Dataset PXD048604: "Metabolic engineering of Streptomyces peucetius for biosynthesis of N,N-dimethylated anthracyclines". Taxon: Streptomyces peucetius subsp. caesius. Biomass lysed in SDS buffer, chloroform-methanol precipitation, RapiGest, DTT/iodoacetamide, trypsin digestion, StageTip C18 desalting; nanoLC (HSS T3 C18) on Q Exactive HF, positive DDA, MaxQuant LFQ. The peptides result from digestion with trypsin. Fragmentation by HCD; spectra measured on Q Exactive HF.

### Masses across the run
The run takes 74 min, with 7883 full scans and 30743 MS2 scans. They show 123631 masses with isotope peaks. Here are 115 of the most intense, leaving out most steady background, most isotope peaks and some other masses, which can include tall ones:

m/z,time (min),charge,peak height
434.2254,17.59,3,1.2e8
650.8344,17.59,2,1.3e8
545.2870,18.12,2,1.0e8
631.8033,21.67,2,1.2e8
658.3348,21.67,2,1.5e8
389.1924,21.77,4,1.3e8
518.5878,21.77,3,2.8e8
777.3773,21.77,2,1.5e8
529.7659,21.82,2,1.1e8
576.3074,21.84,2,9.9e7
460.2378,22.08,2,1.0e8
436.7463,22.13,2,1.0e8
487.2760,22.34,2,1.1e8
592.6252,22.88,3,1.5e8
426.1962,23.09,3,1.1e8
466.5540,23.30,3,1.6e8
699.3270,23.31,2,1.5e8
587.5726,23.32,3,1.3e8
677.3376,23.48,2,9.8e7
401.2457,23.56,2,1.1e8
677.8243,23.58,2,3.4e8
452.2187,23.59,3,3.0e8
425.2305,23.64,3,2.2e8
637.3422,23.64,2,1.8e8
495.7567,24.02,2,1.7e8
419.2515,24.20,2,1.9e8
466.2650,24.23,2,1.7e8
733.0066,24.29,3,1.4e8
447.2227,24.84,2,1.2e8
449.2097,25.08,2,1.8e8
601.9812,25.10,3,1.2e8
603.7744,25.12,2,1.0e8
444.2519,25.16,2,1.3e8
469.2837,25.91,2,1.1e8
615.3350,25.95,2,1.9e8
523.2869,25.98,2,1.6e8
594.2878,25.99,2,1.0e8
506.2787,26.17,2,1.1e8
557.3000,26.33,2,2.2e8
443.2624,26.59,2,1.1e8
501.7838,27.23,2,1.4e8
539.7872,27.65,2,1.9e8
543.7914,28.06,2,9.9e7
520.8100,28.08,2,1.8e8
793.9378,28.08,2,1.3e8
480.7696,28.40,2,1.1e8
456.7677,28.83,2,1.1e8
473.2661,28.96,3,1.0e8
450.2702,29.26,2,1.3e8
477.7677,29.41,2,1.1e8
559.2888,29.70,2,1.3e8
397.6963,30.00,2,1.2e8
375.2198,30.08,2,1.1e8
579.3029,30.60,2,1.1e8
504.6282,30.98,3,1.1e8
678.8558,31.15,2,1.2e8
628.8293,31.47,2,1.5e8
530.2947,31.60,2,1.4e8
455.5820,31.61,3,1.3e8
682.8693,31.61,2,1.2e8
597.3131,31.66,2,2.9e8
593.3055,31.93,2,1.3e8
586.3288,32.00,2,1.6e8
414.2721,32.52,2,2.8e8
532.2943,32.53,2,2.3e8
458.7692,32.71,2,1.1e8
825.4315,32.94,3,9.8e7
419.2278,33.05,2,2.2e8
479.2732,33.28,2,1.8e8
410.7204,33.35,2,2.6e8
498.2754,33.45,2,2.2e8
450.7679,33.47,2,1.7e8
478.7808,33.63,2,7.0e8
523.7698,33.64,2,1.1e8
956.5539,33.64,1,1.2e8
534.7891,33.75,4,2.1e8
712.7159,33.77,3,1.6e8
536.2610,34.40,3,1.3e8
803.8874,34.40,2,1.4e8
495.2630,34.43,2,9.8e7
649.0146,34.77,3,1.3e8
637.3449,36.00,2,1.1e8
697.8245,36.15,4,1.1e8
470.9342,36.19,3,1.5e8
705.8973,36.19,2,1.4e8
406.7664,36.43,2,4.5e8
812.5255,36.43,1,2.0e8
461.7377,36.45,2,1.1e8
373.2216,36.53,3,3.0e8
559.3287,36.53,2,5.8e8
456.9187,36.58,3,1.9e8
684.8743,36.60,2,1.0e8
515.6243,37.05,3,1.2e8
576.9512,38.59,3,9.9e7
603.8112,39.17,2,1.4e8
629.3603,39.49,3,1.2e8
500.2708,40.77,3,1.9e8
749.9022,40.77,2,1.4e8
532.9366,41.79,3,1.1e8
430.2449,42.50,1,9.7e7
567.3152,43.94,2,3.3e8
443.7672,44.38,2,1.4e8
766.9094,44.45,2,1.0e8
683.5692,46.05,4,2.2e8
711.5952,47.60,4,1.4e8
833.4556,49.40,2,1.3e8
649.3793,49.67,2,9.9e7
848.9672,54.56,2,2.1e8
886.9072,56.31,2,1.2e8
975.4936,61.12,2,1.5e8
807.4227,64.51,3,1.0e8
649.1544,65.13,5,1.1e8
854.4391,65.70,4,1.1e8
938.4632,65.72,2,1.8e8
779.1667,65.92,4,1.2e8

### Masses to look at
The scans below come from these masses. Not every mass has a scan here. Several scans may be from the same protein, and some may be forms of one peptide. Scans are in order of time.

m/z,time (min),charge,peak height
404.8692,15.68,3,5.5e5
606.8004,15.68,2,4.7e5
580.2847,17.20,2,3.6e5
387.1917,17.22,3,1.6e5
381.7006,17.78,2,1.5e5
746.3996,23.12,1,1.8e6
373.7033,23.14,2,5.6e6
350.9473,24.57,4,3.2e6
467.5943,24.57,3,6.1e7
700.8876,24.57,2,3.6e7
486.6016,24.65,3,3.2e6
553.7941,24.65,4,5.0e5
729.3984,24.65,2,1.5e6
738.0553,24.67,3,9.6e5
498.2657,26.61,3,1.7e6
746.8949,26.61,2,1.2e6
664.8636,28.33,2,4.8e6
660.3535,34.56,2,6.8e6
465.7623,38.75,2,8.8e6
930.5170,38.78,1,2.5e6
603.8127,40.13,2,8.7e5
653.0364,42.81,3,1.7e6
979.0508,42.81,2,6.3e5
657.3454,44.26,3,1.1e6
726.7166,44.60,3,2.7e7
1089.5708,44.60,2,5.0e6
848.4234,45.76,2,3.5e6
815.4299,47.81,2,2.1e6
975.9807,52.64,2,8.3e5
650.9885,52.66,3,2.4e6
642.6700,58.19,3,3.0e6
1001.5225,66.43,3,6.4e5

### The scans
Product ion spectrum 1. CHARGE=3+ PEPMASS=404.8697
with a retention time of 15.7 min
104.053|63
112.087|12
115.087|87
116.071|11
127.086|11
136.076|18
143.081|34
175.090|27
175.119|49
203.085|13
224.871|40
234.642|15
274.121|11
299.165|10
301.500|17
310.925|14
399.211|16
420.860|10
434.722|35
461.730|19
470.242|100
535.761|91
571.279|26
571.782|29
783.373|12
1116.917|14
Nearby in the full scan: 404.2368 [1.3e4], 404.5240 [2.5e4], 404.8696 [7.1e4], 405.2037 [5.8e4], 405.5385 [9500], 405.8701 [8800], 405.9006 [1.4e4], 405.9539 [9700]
Candidate: AAMAAAEEHRR
Confidence: 99%
Could also be: -
Fragment matches: 104.053 is immonium M, 112.087 is immonium R-NH3, 115.087 is a(2), 143.081 is b(2), 175.090 is internal AM-CO, 175.119 is y(1), 203.085 is internal AM, 234.642 is y(3)++, 274.121 is b(3), 299.165 is y(4)++, 434.722 is y(7)++, 461.730 is y(8)-NH3++, 470.242 is y(8)++, 535.761 is y(9)++, 571.279 is y(10)++, 571.782 is y(10)++ iso1

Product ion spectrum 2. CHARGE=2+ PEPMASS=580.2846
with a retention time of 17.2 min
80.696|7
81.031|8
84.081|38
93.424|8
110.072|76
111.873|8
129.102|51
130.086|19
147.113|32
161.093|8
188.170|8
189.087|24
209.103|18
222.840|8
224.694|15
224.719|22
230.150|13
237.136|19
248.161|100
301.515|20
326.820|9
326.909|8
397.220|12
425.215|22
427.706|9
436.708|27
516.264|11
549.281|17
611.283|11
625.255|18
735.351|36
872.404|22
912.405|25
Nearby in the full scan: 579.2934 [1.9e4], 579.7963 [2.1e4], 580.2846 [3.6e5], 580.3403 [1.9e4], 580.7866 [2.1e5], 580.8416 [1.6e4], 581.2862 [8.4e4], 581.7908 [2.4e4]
Candidate: TSVHADVSDTK
Confidence: 99%
Could also be: -
Fragment matches: 84.081 is immonium K-NH3, 110.072 is immonium H, 129.102 is y(1)-H2O, 130.086 is y(1)-NH3, 147.113 is y(1), 161.093 is a(2), 189.087 is b(2), 209.103 is internal HA, 230.150 is y(2)-H2O, 237.136 is internal VH, 248.161 is y(2), 397.220 is a(4), 425.215 is b(4), 427.706 is y(8)-H2O++, 436.708 is y(8)++, 549.281 is y(5), 611.283 is b(6), 735.351 is y(7), 872.404 is y(8), 912.405 is b(9)

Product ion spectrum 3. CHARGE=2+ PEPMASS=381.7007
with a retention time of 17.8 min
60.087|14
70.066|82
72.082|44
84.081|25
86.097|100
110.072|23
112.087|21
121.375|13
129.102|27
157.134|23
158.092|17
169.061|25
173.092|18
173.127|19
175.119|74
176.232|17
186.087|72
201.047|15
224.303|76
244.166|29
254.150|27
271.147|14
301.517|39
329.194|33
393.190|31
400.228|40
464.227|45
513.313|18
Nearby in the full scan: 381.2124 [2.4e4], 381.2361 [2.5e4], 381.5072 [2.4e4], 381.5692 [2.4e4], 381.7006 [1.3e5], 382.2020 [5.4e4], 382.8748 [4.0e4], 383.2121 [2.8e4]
Candidate: ANLAM(+15.99)AR
Confidence: 98%
Could also be: -
From: Secreted protein (OGH68_14135, A0ABY6I689)
Fragment matches: 86.097 is immonium L/I, 112.087 is immonium R-NH3, 158.092 is a(2), 169.061 is b(2)-NH3, 175.119 is y(1), 186.087 is b(2), 329.194 is y(3)-CH4SO, 393.190 is y(3), 400.228 is y(4)-CH4SO, 464.227 is y(4), 513.313 is y(5)-CH4SO

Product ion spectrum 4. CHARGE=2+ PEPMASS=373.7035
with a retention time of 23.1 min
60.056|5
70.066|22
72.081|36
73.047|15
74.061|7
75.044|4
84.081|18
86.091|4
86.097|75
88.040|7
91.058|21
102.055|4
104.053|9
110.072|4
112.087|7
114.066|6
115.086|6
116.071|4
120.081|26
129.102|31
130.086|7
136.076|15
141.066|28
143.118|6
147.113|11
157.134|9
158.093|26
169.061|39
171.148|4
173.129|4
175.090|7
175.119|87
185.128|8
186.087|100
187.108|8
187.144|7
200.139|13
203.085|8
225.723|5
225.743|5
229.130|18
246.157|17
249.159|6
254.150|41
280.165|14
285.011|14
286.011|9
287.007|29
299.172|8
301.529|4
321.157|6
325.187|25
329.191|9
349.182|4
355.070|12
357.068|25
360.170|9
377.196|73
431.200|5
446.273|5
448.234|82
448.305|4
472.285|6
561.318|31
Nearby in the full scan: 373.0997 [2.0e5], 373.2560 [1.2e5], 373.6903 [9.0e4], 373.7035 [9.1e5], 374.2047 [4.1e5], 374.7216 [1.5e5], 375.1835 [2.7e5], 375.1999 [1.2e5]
Compared with scan 3, this peptide measures about 15.99 Da lighter. The peaks in common include scan 3's b(2) and y(1). Moved by the same mass: that scan's y(3) to 377.196, y(4) to 448.234.
Candidate: ANLAMAR
Confidence: 99%
Could also be: -
From: Secreted protein (OGH68_14135, A0ABY6I689)
Fragment matches: 86.097 is immonium L/I, 104.053 is immonium M, 112.087 is immonium R-NH3, 157.134 is internal LA-CO, 158.093 is a(2), 169.061 is b(2)-NH3, 175.090 is internal AM-CO, 175.119 is y(1), 185.128 is internal LA, 186.087 is b(2), 203.085 is internal AM, 229.130 is y(2)-NH3, 246.157 is y(2), 299.172 is b(3), 360.170 is y(3)-NH3, 377.196 is y(3), 448.234 is y(4), 561.318 is y(5)

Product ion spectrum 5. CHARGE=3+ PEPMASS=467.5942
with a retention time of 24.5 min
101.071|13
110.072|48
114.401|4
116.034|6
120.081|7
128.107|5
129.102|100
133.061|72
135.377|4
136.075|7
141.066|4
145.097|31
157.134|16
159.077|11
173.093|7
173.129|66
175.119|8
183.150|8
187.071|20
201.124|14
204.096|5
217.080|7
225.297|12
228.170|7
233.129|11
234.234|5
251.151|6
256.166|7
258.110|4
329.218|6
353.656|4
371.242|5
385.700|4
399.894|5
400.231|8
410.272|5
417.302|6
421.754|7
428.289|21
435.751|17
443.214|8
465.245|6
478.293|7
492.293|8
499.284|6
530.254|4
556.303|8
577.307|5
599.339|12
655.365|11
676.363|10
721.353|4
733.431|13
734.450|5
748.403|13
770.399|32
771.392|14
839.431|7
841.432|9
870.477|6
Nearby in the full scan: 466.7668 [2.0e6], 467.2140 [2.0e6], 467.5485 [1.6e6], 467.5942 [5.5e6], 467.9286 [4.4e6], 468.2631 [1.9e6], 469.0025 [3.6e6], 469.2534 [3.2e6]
Candidate: TVKVPAHHLVDAN
Confidence: 99%
Could also be: -
From: Lysyl oxidase family protein (OGH68_17655, A0ABY6IB94)
Fragment matches: 110.072 is immonium H, 116.034 is y(1)-NH3, 133.061 is y(1), 173.129 is a(2), 187.071 is y(2)-NH3, 201.124 is b(2), 204.096 is y(2), 329.218 is b(3), 410.272 is b(4)-H2O, 428.289 is b(4), 435.751 is b(8)++, 443.214 is internal PAHH, 465.245 is internal HLVD, 492.293 is b(9)++, 556.303 is internal PAHHL, 599.339 is b(11)++, 655.365 is internal PAHHLV, 733.431 is b(7)

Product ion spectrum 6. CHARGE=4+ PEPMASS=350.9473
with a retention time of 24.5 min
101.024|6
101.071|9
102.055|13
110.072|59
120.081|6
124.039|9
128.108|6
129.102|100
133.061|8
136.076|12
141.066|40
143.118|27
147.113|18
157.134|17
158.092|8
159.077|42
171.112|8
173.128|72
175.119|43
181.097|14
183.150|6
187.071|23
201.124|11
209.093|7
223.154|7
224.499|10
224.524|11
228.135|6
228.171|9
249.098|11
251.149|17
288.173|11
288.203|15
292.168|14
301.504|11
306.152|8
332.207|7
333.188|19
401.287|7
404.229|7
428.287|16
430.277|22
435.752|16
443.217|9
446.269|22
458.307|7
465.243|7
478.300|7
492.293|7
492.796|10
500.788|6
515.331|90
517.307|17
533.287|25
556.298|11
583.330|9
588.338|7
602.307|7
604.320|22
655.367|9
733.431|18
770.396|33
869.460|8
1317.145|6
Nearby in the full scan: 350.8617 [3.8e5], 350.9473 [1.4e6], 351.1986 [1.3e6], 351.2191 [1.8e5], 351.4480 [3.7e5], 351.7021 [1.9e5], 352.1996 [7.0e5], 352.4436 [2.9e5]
Same neutral mass as scan 5, in a different charge state and at about the same time. Recurring here: that scan's b(2), b(4), b(7), b(8)++, b(9)++ and y(1).
Candidate: TVKVPAHHLVDAN
Confidence: 99%
Could also be: -
From: Lysyl oxidase family protein (OGH68_17655, A0ABY6IB94)
Fragment matches: 110.072 is immonium H, 133.061 is y(1), 173.128 is a(2), 187.071 is y(2)-NH3, 201.124 is b(2), 428.287 is b(4), 435.752 is b(8)++, 443.217 is internal PAHH, 465.243 is internal HLVD, 492.293 is b(9)++, 556.298 is internal PAHHL, 655.367 is internal PAHHLV, 733.431 is b(7)

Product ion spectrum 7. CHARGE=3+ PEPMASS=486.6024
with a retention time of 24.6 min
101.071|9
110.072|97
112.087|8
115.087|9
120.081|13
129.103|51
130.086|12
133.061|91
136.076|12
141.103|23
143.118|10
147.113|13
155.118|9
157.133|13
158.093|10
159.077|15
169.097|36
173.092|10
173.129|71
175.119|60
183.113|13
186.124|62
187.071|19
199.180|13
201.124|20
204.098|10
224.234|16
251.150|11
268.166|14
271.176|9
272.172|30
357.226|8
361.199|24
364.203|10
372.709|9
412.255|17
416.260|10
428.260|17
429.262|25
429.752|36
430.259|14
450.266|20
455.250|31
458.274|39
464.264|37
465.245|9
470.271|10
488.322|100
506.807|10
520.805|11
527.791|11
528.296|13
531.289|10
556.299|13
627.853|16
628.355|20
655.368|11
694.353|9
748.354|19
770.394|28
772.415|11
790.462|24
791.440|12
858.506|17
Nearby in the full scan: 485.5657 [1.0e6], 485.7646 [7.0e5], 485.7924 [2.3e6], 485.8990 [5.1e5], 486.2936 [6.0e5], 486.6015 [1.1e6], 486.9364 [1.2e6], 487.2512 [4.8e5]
Candidate: TVK(+57.02)VPAHHLVDAN
Confidence: 35%
Could also be: TVKVPAH(+57.02)HLVDAN - 25%; (+57.02)-TVKVPAHHLVDAN - 10%
Same sequence; the site is what is uncertain.
From: Lysyl oxidase family protein (OGH68_17655, A0ABY6IB94), if the peptide is right
Fragment matches (top candidate): 110.072 is immonium H, 133.061 is y(1), 173.129 is a(2), 183.113 is b(2)-H2O, 187.071 is y(2)-NH3, 201.124 is b(2), 204.098 is y(2), 268.166 is internal VPA, 464.264 is b(8)++, 465.245 is internal HLVD, 520.805 is b(9)++, 556.299 is internal PAHHL, 627.853 is b(11)++, 628.355 is b(11)++ iso1, 655.368 is internal PAHHLV, 790.462 is b(7)

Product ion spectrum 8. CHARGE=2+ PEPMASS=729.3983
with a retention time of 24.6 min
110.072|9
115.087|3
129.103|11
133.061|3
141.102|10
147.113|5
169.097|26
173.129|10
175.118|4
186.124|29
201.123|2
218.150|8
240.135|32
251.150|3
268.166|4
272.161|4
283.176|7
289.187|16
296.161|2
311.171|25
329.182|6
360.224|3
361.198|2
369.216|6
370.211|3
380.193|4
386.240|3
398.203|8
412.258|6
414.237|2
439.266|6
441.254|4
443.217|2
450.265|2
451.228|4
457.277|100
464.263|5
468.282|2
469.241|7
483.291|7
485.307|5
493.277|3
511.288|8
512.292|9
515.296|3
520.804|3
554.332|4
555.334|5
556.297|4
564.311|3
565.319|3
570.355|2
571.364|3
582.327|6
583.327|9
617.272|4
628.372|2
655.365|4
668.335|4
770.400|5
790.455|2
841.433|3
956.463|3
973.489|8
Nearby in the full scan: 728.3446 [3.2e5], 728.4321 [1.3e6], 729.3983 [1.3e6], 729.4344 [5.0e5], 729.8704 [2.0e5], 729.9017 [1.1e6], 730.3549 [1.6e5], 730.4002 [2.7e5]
Candidate: (+57.02)-TVKVPAHHLVDAN
Confidence: 30%
Could also be: TVK(+57.02)VPAHHLVDAN - 10%
Same sequence; the site is what is uncertain.
From: Lysyl oxidase family protein (OGH68_17655, A0ABY6IB94), if the peptide is right
Fragment matches (top candidate): 110.072 is immonium H, 133.061 is y(1), 240.135 is b(2)-H2O, 369.216 is b(3)-NH3, 386.240 is b(3), 464.263 is b(8)++, 468.282 is b(4)-NH3, 485.307 is b(4), 512.292 is b(9)-NH3++, 520.804 is b(9)++, 668.335 is y(6), 790.455 is b(7), 956.463 is y(9)-NH3, 973.489 is y(9)

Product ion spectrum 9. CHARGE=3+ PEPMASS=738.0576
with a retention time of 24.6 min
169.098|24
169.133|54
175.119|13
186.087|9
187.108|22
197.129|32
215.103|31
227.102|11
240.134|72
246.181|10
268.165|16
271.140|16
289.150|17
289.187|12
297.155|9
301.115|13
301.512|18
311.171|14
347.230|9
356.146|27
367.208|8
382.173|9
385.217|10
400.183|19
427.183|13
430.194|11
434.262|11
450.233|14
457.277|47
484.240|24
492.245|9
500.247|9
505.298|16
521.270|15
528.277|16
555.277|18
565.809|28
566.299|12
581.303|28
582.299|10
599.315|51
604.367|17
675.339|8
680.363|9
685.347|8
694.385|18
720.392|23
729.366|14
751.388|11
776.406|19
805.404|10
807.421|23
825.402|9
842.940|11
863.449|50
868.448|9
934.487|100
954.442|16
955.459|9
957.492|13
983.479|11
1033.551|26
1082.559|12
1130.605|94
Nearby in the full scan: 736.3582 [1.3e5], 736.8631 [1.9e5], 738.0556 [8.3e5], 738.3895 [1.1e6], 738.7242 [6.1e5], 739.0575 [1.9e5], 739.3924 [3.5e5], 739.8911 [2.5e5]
Candidate: VN(+0.98)GQKAPEEKPVASGDVASTVK
Confidence: 98%
Could also be: -
Fragment matches: 169.098 is internal AP, 169.133 is internal PV-CO, 186.087 is internal GQ, 187.108 is a(2), 197.129 is internal PV, 215.103 is b(2), 227.102 is internal PE, 246.181 is y(2), 268.165 is internal PVA, 301.115 is internal N(+0.98)GQ, 347.230 is y(3), 356.146 is internal PEE, 382.173 is b(4)-H2O, 385.217 is internal GQKA, 400.183 is b(4), 427.183 is internal APEE, 434.262 is y(4), 484.240 is internal PEEK, 505.298 is y(5), 528.277 is b(5), 565.809 is y(12)++, 581.303 is b(6)-H2O, 599.315 is b(6), 604.367 is y(6), 680.363 is internal PEEKPV, 694.385 is y(14)++, 776.406 is y(8), 807.421 is y(16)++, 825.402 is b(8), 842.940 is y(17)++, 863.449 is y(9), 934.487 is y(10), 954.442 is b(9), 1033.551 is y(11), 1082.559 is b(10), 1130.605 is y(12)

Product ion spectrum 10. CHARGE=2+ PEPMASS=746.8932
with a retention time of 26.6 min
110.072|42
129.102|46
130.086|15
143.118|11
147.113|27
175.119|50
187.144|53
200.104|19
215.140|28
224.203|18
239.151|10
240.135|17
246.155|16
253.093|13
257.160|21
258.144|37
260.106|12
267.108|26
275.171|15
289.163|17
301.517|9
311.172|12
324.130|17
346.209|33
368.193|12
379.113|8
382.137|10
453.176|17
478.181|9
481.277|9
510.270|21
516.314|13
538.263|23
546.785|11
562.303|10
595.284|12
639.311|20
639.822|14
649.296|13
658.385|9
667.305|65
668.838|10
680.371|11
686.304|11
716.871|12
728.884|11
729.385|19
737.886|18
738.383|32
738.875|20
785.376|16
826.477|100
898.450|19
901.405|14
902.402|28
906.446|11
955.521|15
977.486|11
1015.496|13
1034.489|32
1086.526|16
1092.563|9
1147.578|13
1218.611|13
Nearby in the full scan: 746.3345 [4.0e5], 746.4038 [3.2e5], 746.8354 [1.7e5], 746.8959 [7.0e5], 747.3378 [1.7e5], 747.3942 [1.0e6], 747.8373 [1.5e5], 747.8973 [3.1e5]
Candidate: TLADHEPAAAGIAQK
Confidence: 99%
Could also be: -
Fragment matches: 110.072 is immonium H, 129.102 is y(1)-H2O, 130.086 is y(1)-NH3, 147.113 is y(1), 187.144 is a(2), 200.104 is internal AQ, 215.140 is b(2), 240.135 is internal PAA, 253.093 is internal DH, 257.160 is y(2)-H2O, 258.144 is y(2)-NH3, 267.108 is internal HE, 275.171 is y(2), 311.172 is internal PAAA, 324.130 is internal ADH, 346.209 is y(3), 368.193 is internal PAAAG, 382.137 is internal DHE, 453.176 is internal ADHE, 481.277 is internal PAAAGI, 510.270 is a(5), 516.314 is y(5), 538.263 is b(5), 546.785 is y(11)++, 639.311 is a(6), 639.822 is y(13)++, 649.296 is b(6)-H2O, 658.385 is y(7), 667.305 is b(6), 737.886 is p-H2O++, 738.383 is p-NH3++, 826.477 is y(9), 906.446 is b(9), 955.521 is y(10), 977.486 is b(10), 1034.489 is b(11), 1092.563 is y(11), 1147.578 is b(12), 1218.611 is b(13)

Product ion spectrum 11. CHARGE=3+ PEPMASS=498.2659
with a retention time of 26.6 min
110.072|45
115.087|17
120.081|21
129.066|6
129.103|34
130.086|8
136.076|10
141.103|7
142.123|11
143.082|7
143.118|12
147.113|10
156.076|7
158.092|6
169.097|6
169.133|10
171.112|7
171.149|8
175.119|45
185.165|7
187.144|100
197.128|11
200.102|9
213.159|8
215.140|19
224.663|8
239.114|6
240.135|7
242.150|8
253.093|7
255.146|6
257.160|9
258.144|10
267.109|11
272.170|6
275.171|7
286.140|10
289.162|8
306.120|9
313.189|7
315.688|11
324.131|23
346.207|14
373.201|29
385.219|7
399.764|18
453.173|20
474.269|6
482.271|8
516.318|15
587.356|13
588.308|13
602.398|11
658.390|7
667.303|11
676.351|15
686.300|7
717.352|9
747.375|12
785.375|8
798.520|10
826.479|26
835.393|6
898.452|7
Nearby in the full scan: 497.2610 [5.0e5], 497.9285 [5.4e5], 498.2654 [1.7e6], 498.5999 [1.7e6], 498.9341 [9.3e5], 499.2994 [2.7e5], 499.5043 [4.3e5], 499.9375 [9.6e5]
The same neutral mass as scan 10, in a different charge state and at about the same time. The peaks in common include that scan's b(2), b(6), y(1), y(2), y(3), y(5), y(7) and y(9).
Candidate: TLADHEPAAAGIAQK
Confidence: 99%
Could also be: -
Fragment matches: 110.072 is immonium H, 129.103 is y(1)-H2O, 130.086 is y(1)-NH3, 147.113 is y(1), 187.144 is a(2), 197.128 is b(2)-H2O, 200.102 is internal AAG, 215.140 is b(2), 240.135 is internal PAA, 242.150 is internal AGI, 257.160 is y(2)-H2O, 258.144 is y(2)-NH3, 275.171 is y(2), 313.189 is internal IAQ, 324.131 is internal ADH, 346.207 is y(3), 453.173 is internal ADHE, 516.318 is y(5), 587.356 is y(6), 658.390 is y(7), 667.303 is b(6), 826.479 is y(9), 835.393 is b(8)

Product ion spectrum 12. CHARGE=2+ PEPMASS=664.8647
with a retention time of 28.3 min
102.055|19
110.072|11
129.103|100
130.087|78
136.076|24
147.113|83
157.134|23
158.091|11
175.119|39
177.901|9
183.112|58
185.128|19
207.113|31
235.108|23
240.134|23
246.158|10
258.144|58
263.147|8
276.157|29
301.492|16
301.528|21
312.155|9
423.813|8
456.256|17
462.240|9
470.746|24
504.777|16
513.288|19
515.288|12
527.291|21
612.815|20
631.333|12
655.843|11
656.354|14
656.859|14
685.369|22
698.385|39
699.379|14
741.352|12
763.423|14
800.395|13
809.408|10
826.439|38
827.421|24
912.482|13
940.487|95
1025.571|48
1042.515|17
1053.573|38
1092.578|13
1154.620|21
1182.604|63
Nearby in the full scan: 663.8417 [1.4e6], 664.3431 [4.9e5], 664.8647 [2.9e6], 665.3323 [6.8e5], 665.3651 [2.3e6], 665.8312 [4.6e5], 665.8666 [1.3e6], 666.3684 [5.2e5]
Candidate: IADRIEQNLEK
Confidence: 99%
Could also be: -
From: Aldehyde dehydrogenase family protein (OGH68_24875, A0ABY6IBK7)
Fragment matches: 102.055 is immonium E, 129.103 is y(1)-H2O, 130.087 is y(1)-NH3, 147.113 is y(1), 157.134 is a(2), 185.128 is b(2), 258.144 is y(2)-H2O, 276.157 is y(2), 456.256 is b(4), 462.240 is b(8)-NH3++, 470.746 is b(8)++, 515.288 is y(8)++, 527.291 is b(9)++, 631.333 is y(5), 656.354 is p-NH3++, 656.859 is p-NH3++ iso1, 698.385 is b(6), 809.408 is b(7)-NH3, 826.439 is b(7), 940.487 is b(8), 1025.571 is a(9), 1053.573 is b(9), 1154.620 is a(10), 1182.604 is b(10)

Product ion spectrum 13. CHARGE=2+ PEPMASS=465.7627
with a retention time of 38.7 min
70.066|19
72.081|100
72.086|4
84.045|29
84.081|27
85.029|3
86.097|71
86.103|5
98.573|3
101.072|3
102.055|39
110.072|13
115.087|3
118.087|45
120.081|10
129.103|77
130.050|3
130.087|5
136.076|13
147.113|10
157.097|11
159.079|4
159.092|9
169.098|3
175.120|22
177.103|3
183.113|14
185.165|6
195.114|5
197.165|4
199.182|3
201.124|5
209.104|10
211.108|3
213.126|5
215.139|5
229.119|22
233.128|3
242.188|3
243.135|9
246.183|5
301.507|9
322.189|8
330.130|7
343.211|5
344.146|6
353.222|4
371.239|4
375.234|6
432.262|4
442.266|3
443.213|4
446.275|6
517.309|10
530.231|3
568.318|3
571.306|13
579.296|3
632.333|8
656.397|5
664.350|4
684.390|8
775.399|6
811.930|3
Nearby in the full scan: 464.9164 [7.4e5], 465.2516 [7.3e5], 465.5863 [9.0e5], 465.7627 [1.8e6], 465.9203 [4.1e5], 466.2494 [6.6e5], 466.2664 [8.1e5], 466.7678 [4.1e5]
Candidate: KIEAELEV
Confidence: 98%
Could also be: -
From: Secreted protein (OGH68_14135, A0ABY6I689)
Fragment matches: 72.081 is immonium V, 84.045 is immonium E-H2O, 84.081 is immonium K-NH3, 86.097 is immonium L/I, 102.055 is immonium E, 118.087 is y(1), 213.126 is b(4)-NH3++, 229.119 is y(2)-H2O, 242.188 is b(2), 330.130 is internal EAE, 353.222 is b(3)-H2O, 442.266 is b(4), 443.213 is internal IEAE, 571.306 is b(5), 656.397 is a(6), 684.390 is b(6)

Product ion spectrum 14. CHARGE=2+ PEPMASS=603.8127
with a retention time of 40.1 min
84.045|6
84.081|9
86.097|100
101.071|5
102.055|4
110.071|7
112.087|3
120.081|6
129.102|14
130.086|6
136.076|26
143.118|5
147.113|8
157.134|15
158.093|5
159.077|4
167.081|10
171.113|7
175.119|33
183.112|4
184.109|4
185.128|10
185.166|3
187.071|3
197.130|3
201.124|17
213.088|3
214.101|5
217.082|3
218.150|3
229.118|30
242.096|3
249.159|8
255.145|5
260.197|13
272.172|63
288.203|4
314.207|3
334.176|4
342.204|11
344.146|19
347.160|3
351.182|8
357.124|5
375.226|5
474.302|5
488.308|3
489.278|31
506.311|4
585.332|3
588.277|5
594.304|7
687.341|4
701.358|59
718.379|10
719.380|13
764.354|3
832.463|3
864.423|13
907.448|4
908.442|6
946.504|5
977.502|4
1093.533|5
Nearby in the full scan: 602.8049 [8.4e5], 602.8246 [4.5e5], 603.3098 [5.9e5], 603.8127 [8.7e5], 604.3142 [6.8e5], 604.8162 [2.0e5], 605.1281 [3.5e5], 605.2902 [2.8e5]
Candidate: LGESAQDFALR
Confidence: 70%
Could also be: IGESAQDFALR - 10%; IDIYPDGGISR as its M+1 isotope - 5%
Fragment matches (top candidate): 84.045 is immonium E-H2O, 86.097 is immonium L/I, 101.071 is immonium Q, 102.055 is immonium E, 112.087 is immonium R-NH3, 120.081 is immonium F, 143.118 is a(2), 158.093 is y(1)-NH3, 171.113 is b(2), 175.119 is y(1), 288.203 is y(2), 489.278 is y(4)-NH3, 506.311 is y(4), 1093.533 is y(10)

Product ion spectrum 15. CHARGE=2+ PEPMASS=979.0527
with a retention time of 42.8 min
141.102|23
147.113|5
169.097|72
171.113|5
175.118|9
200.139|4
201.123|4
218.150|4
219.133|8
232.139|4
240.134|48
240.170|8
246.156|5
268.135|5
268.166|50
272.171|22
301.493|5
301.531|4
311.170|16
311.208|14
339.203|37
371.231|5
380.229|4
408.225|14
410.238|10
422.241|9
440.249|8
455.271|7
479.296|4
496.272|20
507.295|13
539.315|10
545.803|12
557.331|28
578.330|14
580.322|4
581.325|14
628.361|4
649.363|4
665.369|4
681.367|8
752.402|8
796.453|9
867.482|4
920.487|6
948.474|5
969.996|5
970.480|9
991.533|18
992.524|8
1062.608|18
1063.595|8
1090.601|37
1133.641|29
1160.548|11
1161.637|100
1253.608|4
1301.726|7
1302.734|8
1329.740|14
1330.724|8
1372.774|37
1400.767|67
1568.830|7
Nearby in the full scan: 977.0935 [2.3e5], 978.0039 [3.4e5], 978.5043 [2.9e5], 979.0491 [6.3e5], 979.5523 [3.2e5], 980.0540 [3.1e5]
Candidate: AVQRPEAPAAVAPAAPAVATV
Confidence: 99%
Could also be: -
Fragment matches: 141.102 is internal AP-CO, 169.097 is internal AP, 171.113 is b(2), 201.123 is y(2)-H2O, 219.133 is y(2), 240.134 is internal APA, 268.166 is internal VAP, 311.170 is internal APAA, 339.203 is internal PAAV, 371.231 is y(4)-H2O, 408.225 is internal PAAPA, 410.238 is internal PAAVA, 440.249 is internal PAVAT, 455.271 is b(4), 496.272 is b(10)++, 507.295 is internal PAAVAP, 539.315 is y(6)-H2O, 545.803 is b(11)++, 557.331 is y(6), 581.325 is b(12)++, 628.361 is y(7), 665.369 is b(14)++, 681.367 is b(6), 752.402 is b(7), 796.453 is y(9), 867.482 is y(10), 920.487 is b(9), 991.533 is b(10), 1062.608 is a(11), 1090.601 is b(11), 1133.641 is a(12), 1161.637 is b(12), 1301.726 is a(14), 1302.734 is a(14) iso1, 1329.740 is b(14), 1372.774 is a(15), 1400.767 is b(15), 1568.830 is b(17)

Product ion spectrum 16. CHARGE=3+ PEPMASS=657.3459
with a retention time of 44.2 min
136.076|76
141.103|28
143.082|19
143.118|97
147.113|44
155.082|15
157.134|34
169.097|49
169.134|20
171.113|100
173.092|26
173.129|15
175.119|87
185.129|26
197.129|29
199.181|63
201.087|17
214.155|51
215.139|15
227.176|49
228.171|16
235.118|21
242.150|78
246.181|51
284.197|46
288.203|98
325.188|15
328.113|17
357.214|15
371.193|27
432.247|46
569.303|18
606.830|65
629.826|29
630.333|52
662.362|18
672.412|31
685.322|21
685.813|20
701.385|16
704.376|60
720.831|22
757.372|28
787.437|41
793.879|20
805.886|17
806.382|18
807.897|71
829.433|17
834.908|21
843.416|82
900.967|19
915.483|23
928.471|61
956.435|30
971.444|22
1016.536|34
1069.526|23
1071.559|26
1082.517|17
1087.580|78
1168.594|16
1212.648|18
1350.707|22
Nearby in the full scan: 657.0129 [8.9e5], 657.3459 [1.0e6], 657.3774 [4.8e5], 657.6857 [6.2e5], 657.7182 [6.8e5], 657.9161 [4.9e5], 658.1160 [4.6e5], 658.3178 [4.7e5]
Candidate: unassigned

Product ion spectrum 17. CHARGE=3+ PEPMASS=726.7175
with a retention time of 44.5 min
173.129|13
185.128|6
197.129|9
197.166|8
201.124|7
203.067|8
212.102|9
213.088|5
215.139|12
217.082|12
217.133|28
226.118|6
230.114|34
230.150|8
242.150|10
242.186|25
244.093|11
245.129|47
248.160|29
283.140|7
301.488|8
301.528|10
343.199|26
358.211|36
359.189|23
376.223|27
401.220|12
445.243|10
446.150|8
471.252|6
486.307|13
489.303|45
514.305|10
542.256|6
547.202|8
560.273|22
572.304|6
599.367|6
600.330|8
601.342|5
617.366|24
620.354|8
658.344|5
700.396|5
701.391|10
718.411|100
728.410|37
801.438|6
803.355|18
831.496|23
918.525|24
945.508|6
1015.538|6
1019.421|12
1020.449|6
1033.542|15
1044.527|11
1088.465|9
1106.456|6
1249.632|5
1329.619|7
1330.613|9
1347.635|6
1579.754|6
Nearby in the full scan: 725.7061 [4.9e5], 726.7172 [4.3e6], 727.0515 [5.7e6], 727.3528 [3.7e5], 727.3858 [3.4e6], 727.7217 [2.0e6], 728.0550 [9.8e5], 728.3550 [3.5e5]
Candidate: IKPFISDQDTDSITQLQTK
Confidence: 99%
Could also be: -
Fragment matches: 173.129 is internal IS-CO, 197.129 is internal IT-H2O, 201.124 is internal IS, 203.067 is internal SD, 212.102 is internal TQ-H2O, 215.139 is internal IT, 217.082 is internal DT, 217.133 is internal PF-CO, 230.114 is internal TQ, 230.150 is y(2)-H2O, 242.150 is internal QL, 242.186 is b(2), 244.093 is internal DQ, 245.129 is internal PF, 248.160 is y(2), 343.199 is internal ITQ, 358.211 is y(3)-H2O, 359.189 is y(3)-NH3, 376.223 is y(3), 445.243 is internal PFIS, 446.150 is internal SDQD, 471.252 is internal TQLQ, 486.307 is b(4), 489.303 is y(4), 560.273 is internal PFISD, 600.330 is y(5)-NH3, 617.366 is y(5), 700.396 is y(6)-H2O, 701.391 is y(6)-NH3, 718.411 is y(6), 801.438 is b(7), 831.496 is y(7), 918.525 is y(8), 1015.538 is y(9)-H2O, 1033.542 is y(9), 1044.527 is b(9), 1249.632 is y(11), 1329.619 is b(12)-H2O, 1330.613 is b(12)-NH3, 1347.635 is b(12), 1579.754 is y(14)

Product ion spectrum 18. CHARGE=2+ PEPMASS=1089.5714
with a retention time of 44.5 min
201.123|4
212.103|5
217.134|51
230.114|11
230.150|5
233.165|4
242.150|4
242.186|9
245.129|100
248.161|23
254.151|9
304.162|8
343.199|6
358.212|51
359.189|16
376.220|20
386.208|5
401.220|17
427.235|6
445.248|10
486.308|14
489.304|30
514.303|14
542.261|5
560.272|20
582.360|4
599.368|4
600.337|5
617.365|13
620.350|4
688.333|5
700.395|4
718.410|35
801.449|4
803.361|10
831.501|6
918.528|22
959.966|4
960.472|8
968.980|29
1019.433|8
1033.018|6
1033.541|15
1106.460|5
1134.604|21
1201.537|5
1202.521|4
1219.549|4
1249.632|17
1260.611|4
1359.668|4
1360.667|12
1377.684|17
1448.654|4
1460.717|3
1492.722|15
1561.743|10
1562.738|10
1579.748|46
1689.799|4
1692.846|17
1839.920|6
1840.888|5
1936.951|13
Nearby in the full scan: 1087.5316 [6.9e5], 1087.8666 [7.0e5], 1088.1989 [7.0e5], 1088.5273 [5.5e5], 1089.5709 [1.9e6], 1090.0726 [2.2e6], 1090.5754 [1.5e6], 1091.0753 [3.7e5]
Same neutral mass as scan 17, in a different charge state and at about the same time. Shared peaks include scan 17's y(3), y(4), y(5), y(6), y(7), y(8), y(11) and y(14).
Candidate: IKPFISDQDTDSITQLQTK
Confidence: 99%
Could also be: -
Fragment matches: 201.123 is internal IS, 212.103 is internal TQ-H2O, 217.134 is internal PF-CO, 230.114 is internal TQ, 230.150 is y(2)-H2O, 242.150 is internal QL, 242.186 is b(2), 245.129 is internal PF, 248.161 is y(2), 343.199 is internal ITQ, 358.212 is y(3)-H2O, 359.189 is y(3)-NH3, 376.220 is y(3), 445.248 is internal PFIS, 486.308 is b(4), 489.304 is y(4), 560.272 is internal PFISD, 582.360 is b(5)-NH3, 600.337 is y(5)-NH3, 617.365 is y(5), 688.333 is internal PFISDQ, 700.395 is y(6)-H2O, 718.410 is y(6), 801.449 is b(7), 831.501 is y(7), 918.528 is y(8), 959.966 is y(17)-H2O++, 960.472 is y(17)-NH3++, 968.980 is y(17)++, 1033.018 is y(18)++, 1134.604 is y(10), 1249.632 is y(11), 1260.611 is b(11), 1359.668 is y(12)-H2O, 1360.667 is y(12)-NH3, 1377.684 is y(12), 1460.717 is b(13), 1492.722 is y(13), 1561.743 is y(14)-H2O, 1562.738 is y(14)-NH3, 1579.748 is y(14), 1692.846 is y(15), 1839.920 is y(16), 1936.951 is y(17)

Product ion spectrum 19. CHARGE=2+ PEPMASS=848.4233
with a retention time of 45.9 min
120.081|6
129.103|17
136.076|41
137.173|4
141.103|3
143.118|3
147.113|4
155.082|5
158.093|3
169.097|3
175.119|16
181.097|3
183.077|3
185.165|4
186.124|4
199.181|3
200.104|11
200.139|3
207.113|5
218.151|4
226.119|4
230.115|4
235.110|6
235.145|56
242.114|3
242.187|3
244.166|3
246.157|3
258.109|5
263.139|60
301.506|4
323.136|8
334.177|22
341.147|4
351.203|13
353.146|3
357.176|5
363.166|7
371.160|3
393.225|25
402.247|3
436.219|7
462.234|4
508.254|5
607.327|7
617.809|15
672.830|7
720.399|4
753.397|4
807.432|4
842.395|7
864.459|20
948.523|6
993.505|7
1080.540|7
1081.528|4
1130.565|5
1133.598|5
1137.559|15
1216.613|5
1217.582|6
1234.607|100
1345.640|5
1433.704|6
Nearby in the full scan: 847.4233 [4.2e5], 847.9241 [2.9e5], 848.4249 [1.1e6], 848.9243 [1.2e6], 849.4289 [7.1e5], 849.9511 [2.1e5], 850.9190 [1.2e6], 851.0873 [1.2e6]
Candidate: VYAQPGSEGSIVDFAR
Confidence: 99%
Could also be: -
From: Aldehyde dehydrogenase family protein (OGH68_24875, A0ABY6IBK7)
Fragment matches: 120.081 is immonium F, 136.076 is immonium Y, 155.082 is internal PG, 158.093 is y(1)-NH3, 175.119 is y(1), 200.104 is internal AQ, 207.113 is internal YA-CO, 226.119 is internal QP, 235.110 is internal YA, 235.145 is a(2), 242.114 is internal PGS, 246.157 is y(2), 263.139 is b(2), 334.177 is b(3), 363.166 is internal YAQ, 371.160 is internal PGSE, 393.225 is y(3), 462.234 is b(4), 508.254 is y(4), 607.327 is y(5), 617.809 is y(12)++, 672.830 is y(13)-H2O++, 720.399 is y(6), 807.432 is y(7), 864.459 is y(8), 993.505 is y(9), 1080.540 is y(10), 1137.559 is y(11), 1217.582 is y(12)-NH3, 1234.607 is y(12), 1345.640 is y(13)-NH3, 1433.704 is y(14)

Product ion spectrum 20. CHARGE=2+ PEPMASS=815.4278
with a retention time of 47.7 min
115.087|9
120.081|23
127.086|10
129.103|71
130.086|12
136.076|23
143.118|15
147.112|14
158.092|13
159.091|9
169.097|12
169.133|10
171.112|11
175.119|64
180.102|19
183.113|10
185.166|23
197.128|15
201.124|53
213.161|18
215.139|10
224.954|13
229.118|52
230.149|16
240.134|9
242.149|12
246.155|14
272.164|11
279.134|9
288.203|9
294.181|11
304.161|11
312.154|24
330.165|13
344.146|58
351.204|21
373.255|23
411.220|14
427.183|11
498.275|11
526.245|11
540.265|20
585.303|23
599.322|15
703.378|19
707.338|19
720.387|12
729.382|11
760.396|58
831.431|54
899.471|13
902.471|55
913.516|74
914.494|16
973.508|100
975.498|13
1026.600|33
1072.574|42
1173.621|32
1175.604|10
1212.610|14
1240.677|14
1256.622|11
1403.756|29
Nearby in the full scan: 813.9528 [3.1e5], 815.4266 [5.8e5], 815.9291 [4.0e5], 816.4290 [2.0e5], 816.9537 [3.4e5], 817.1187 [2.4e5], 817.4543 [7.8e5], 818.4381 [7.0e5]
Candidate: DLDLTVAAAGNTDVVR
Confidence: 99%
Could also be: -
From: Secreted protein (OGH68_14135, A0ABY6I689)
Fragment matches: 143.118 is internal VA-CO, 158.092 is y(1)-NH3, 171.112 is internal VA, 175.119 is y(1), 197.128 is internal LT-H2O, 201.124 is a(2), 215.139 is internal LT, 229.118 is b(2), 242.149 is internal VAA, 312.154 is internal DLT-H2O, 330.165 is internal DLT, 344.146 is b(3), 373.255 is y(3), 540.265 is b(5)-H2O, 703.378 is y(6), 760.396 is y(7), 831.431 is y(8), 902.471 is y(9), 973.508 is y(10), 1072.574 is y(11), 1173.621 is y(12)

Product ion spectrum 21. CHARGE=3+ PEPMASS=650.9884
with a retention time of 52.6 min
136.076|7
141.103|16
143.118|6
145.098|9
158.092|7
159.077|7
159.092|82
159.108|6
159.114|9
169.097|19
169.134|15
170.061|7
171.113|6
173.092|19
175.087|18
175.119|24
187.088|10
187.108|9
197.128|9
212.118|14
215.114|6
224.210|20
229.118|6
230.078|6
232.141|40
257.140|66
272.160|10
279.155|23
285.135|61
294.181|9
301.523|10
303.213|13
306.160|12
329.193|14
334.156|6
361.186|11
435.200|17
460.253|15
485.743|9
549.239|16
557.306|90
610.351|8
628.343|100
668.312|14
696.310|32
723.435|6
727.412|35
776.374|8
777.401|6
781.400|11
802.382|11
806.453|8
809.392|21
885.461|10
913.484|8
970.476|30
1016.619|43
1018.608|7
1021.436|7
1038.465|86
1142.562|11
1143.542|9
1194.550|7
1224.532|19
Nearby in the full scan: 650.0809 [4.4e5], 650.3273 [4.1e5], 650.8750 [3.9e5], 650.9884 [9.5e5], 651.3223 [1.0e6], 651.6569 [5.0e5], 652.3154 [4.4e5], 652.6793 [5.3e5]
Candidate: RYDNFIGGDWVAPVEGR
Confidence: 99%
Could also be: -
From: Aldehyde dehydrogenase family protein (OGH68_24875, A0ABY6IBK7)
Fragment matches: 136.076 is immonium Y, 141.103 is internal AP-CO, 143.118 is internal IG-CO, 158.092 is y(1)-NH3, 159.092 is immonium W, 169.097 is internal AP, 169.134 is internal PV-CO, 171.113 is internal IG, 175.119 is y(1), 197.128 is internal PV, 215.114 is y(2)-NH3, 229.118 is internal VE, 230.078 is internal DN, 232.141 is y(2), 279.155 is y(5)++, 306.160 is y(6)-NH3++, 361.186 is y(3), 435.200 is b(3), 460.253 is y(4), 549.239 is b(4), 557.306 is y(5), 628.343 is y(6), 668.312 is a(5), 696.310 is b(5), 727.412 is y(7), 781.400 is a(6), 809.392 is b(6), 913.484 is y(8), 1021.436 is b(9)-NH3, 1038.465 is b(9), 1142.562 is y(11), 1224.532 is b(10)

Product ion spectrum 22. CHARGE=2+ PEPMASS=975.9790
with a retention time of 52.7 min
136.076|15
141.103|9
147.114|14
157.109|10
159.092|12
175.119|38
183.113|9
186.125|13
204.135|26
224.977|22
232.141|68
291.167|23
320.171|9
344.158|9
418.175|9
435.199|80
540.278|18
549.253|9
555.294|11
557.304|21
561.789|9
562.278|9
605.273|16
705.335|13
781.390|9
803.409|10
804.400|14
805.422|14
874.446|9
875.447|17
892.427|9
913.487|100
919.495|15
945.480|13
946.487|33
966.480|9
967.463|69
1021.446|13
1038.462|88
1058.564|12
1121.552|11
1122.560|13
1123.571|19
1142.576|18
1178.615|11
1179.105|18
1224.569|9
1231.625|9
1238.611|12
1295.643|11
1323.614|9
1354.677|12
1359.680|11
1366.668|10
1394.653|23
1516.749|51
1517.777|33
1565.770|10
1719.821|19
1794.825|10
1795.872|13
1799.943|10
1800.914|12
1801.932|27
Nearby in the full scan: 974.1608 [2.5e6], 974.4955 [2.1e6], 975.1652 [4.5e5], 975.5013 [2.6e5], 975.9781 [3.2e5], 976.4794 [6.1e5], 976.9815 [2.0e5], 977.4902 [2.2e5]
The same neutral mass as scan 21, in a different charge state and at about the same time. The peaks in common include that scan's b(3), b(9), y(1), y(2), y(5) and y(8).
Candidate: RYDNFIGGDWVAPVEGR
Confidence: 99%
Could also be: -
From: Aldehyde dehydrogenase family protein (OGH68_24875, A0ABY6IBK7)
Fragment matches: 136.076 is immonium Y, 157.109 is y(1)-H2O, 159.092 is immonium W, 175.119 is y(1), 232.141 is y(2), 320.171 is b(2), 344.158 is y(3)-NH3, 418.175 is b(3)-NH3, 435.199 is b(3), 540.278 is y(5)-NH3, 557.304 is y(5), 913.487 is y(8), 967.463 is p-NH3++, 1021.446 is b(9)-NH3, 1038.462 is b(9), 1238.611 is y(12)-NH3, 1323.614 is b(11), 1394.653 is b(12), 1516.749 is y(14), 1719.821 is b(15), 1794.825 is y(16)

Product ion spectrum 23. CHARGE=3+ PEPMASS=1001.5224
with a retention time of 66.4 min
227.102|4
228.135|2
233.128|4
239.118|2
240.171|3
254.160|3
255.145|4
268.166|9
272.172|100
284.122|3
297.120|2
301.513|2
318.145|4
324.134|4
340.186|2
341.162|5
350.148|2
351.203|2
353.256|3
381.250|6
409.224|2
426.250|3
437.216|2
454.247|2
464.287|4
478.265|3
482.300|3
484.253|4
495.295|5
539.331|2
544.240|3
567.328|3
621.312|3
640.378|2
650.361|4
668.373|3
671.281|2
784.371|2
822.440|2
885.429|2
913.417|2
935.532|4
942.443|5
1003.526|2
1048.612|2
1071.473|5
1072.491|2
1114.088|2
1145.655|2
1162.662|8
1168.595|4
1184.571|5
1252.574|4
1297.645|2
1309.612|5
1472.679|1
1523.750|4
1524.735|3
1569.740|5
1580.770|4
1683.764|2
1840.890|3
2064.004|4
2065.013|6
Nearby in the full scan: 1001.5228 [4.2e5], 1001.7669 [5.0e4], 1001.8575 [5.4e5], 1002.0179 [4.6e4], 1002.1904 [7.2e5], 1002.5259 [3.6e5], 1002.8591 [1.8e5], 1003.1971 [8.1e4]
Candidate: WPGILTPGLLNPYGPELLEGTYHPDPR
Confidence: 99%
Could also be: -
Fragment matches: 227.102 is internal PE, 228.135 is internal LN, 254.160 is y(2)-H2O, 255.145 is y(2)-NH3, 268.166 is internal PGI, 272.172 is y(2), 284.122 is internal GPE, 318.145 is internal PYG, 340.186 is internal PEL, 341.162 is b(3), 350.148 is internal HPD, 381.250 is internal PGIL, 426.250 is a(4), 454.247 is b(4), 482.300 is internal PGILT, 484.253 is y(4), 495.295 is internal PGLLN, 539.331 is a(5), 544.240 is internal PYGPE, 567.328 is b(5), 621.312 is y(5), 640.378 is a(6), 650.361 is b(6)-H2O, 668.373 is b(6), 784.371 is y(6), 822.440 is b(8), 885.429 is y(7), 935.532 is b(9), 942.443 is y(8), 1048.612 is b(10), 1071.473 is y(9), 1162.662 is b(11), 1184.571 is y(10), 1297.645 is y(11), 1523.750 is y(13), 1580.770 is y(14), 1840.890 is y(16)

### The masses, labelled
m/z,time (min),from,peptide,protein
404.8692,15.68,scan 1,AAMAAAEEHRR,-
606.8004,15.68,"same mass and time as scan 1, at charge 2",AAMAAAEEHRR,-
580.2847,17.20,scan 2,TSVHADVSDTK,-
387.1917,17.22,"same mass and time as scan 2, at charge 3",TSVHADVSDTK,-
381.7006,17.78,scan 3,ANLAM(+15.99)AR,Secreted protein (A0ABY6I689)
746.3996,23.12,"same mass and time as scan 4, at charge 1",ANLAMAR,Secreted protein (A0ABY6I689)
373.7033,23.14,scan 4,ANLAMAR,Secreted protein (A0ABY6I689)
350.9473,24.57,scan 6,TVKVPAHHLVDAN,Lysyl oxidase family protein (A0ABY6IB94)
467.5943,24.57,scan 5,TVKVPAHHLVDAN,Lysyl oxidase family protein (A0ABY6IB94)
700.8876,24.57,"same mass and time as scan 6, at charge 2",TVKVPAHHLVDAN,Lysyl oxidase family protein (A0ABY6IB94)
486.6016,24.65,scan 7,TVK(+57.02)VPAHHLVDAN (only a guess),"Lysyl oxidase family protein (A0ABY6IB94), if the peptide is right"
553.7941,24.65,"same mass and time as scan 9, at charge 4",VN(+0.98)GQKAPEEKPVASGDVASTVK,-
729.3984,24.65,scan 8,(+57.02)-TVKVPAHHLVDAN (only a guess),"Lysyl oxidase family protein (A0ABY6IB94), if the peptide is right"
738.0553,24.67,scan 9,VN(+0.98)GQKAPEEKPVASGDVASTVK,-
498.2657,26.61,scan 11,TLADHEPAAAGIAQK,-
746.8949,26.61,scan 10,TLADHEPAAAGIAQK,-
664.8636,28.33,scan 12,IADRIEQNLEK,Aldehyde dehydrogenase family protein (A0ABY6IBK7)
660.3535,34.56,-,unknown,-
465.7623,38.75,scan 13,KIEAELEV,Secreted protein (A0ABY6I689)
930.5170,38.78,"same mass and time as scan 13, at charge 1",KIEAELEV,Secreted protein (A0ABY6I689)
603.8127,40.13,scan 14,LGESAQDFALR (uncertain),-
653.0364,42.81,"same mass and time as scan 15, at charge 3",AVQRPEAPAAVAPAAPAVATV,-
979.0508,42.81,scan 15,AVQRPEAPAAVAPAAPAVATV,-
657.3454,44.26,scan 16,unknown,-
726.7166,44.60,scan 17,IKPFISDQDTDSITQLQTK,-
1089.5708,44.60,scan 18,IKPFISDQDTDSITQLQTK,-
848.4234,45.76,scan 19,VYAQPGSEGSIVDFAR,Aldehyde dehydrogenase family protein (A0ABY6IBK7)
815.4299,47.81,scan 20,DLDLTVAAAGNTDVVR,Secreted protein (A0ABY6I689)
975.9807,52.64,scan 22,RYDNFIGGDWVAPVEGR,Aldehyde dehydrogenase family protein (A0ABY6IBK7)
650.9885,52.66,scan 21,RYDNFIGGDWVAPVEGR,Aldehyde dehydrogenase family protein (A0ABY6IBK7)
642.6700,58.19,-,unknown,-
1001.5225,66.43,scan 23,WPGILTPGLLNPYGPELLEGTYHPDPR,-

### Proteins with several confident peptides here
- Scans 3, 4, 13 and 20: 3 peptides of Secreted protein (OGH68_14135, A0ABY6I689). These scans cover residues 39-54, 105-111 and 116-123 of its 123 residues.
- Scans 12, 19, 21 and 22: 3 peptides of Aldehyde dehydrogenase family protein (OGH68_24875, A0ABY6IBK7). These scans cover residues 2-34 and 87-97 of its 505 residues.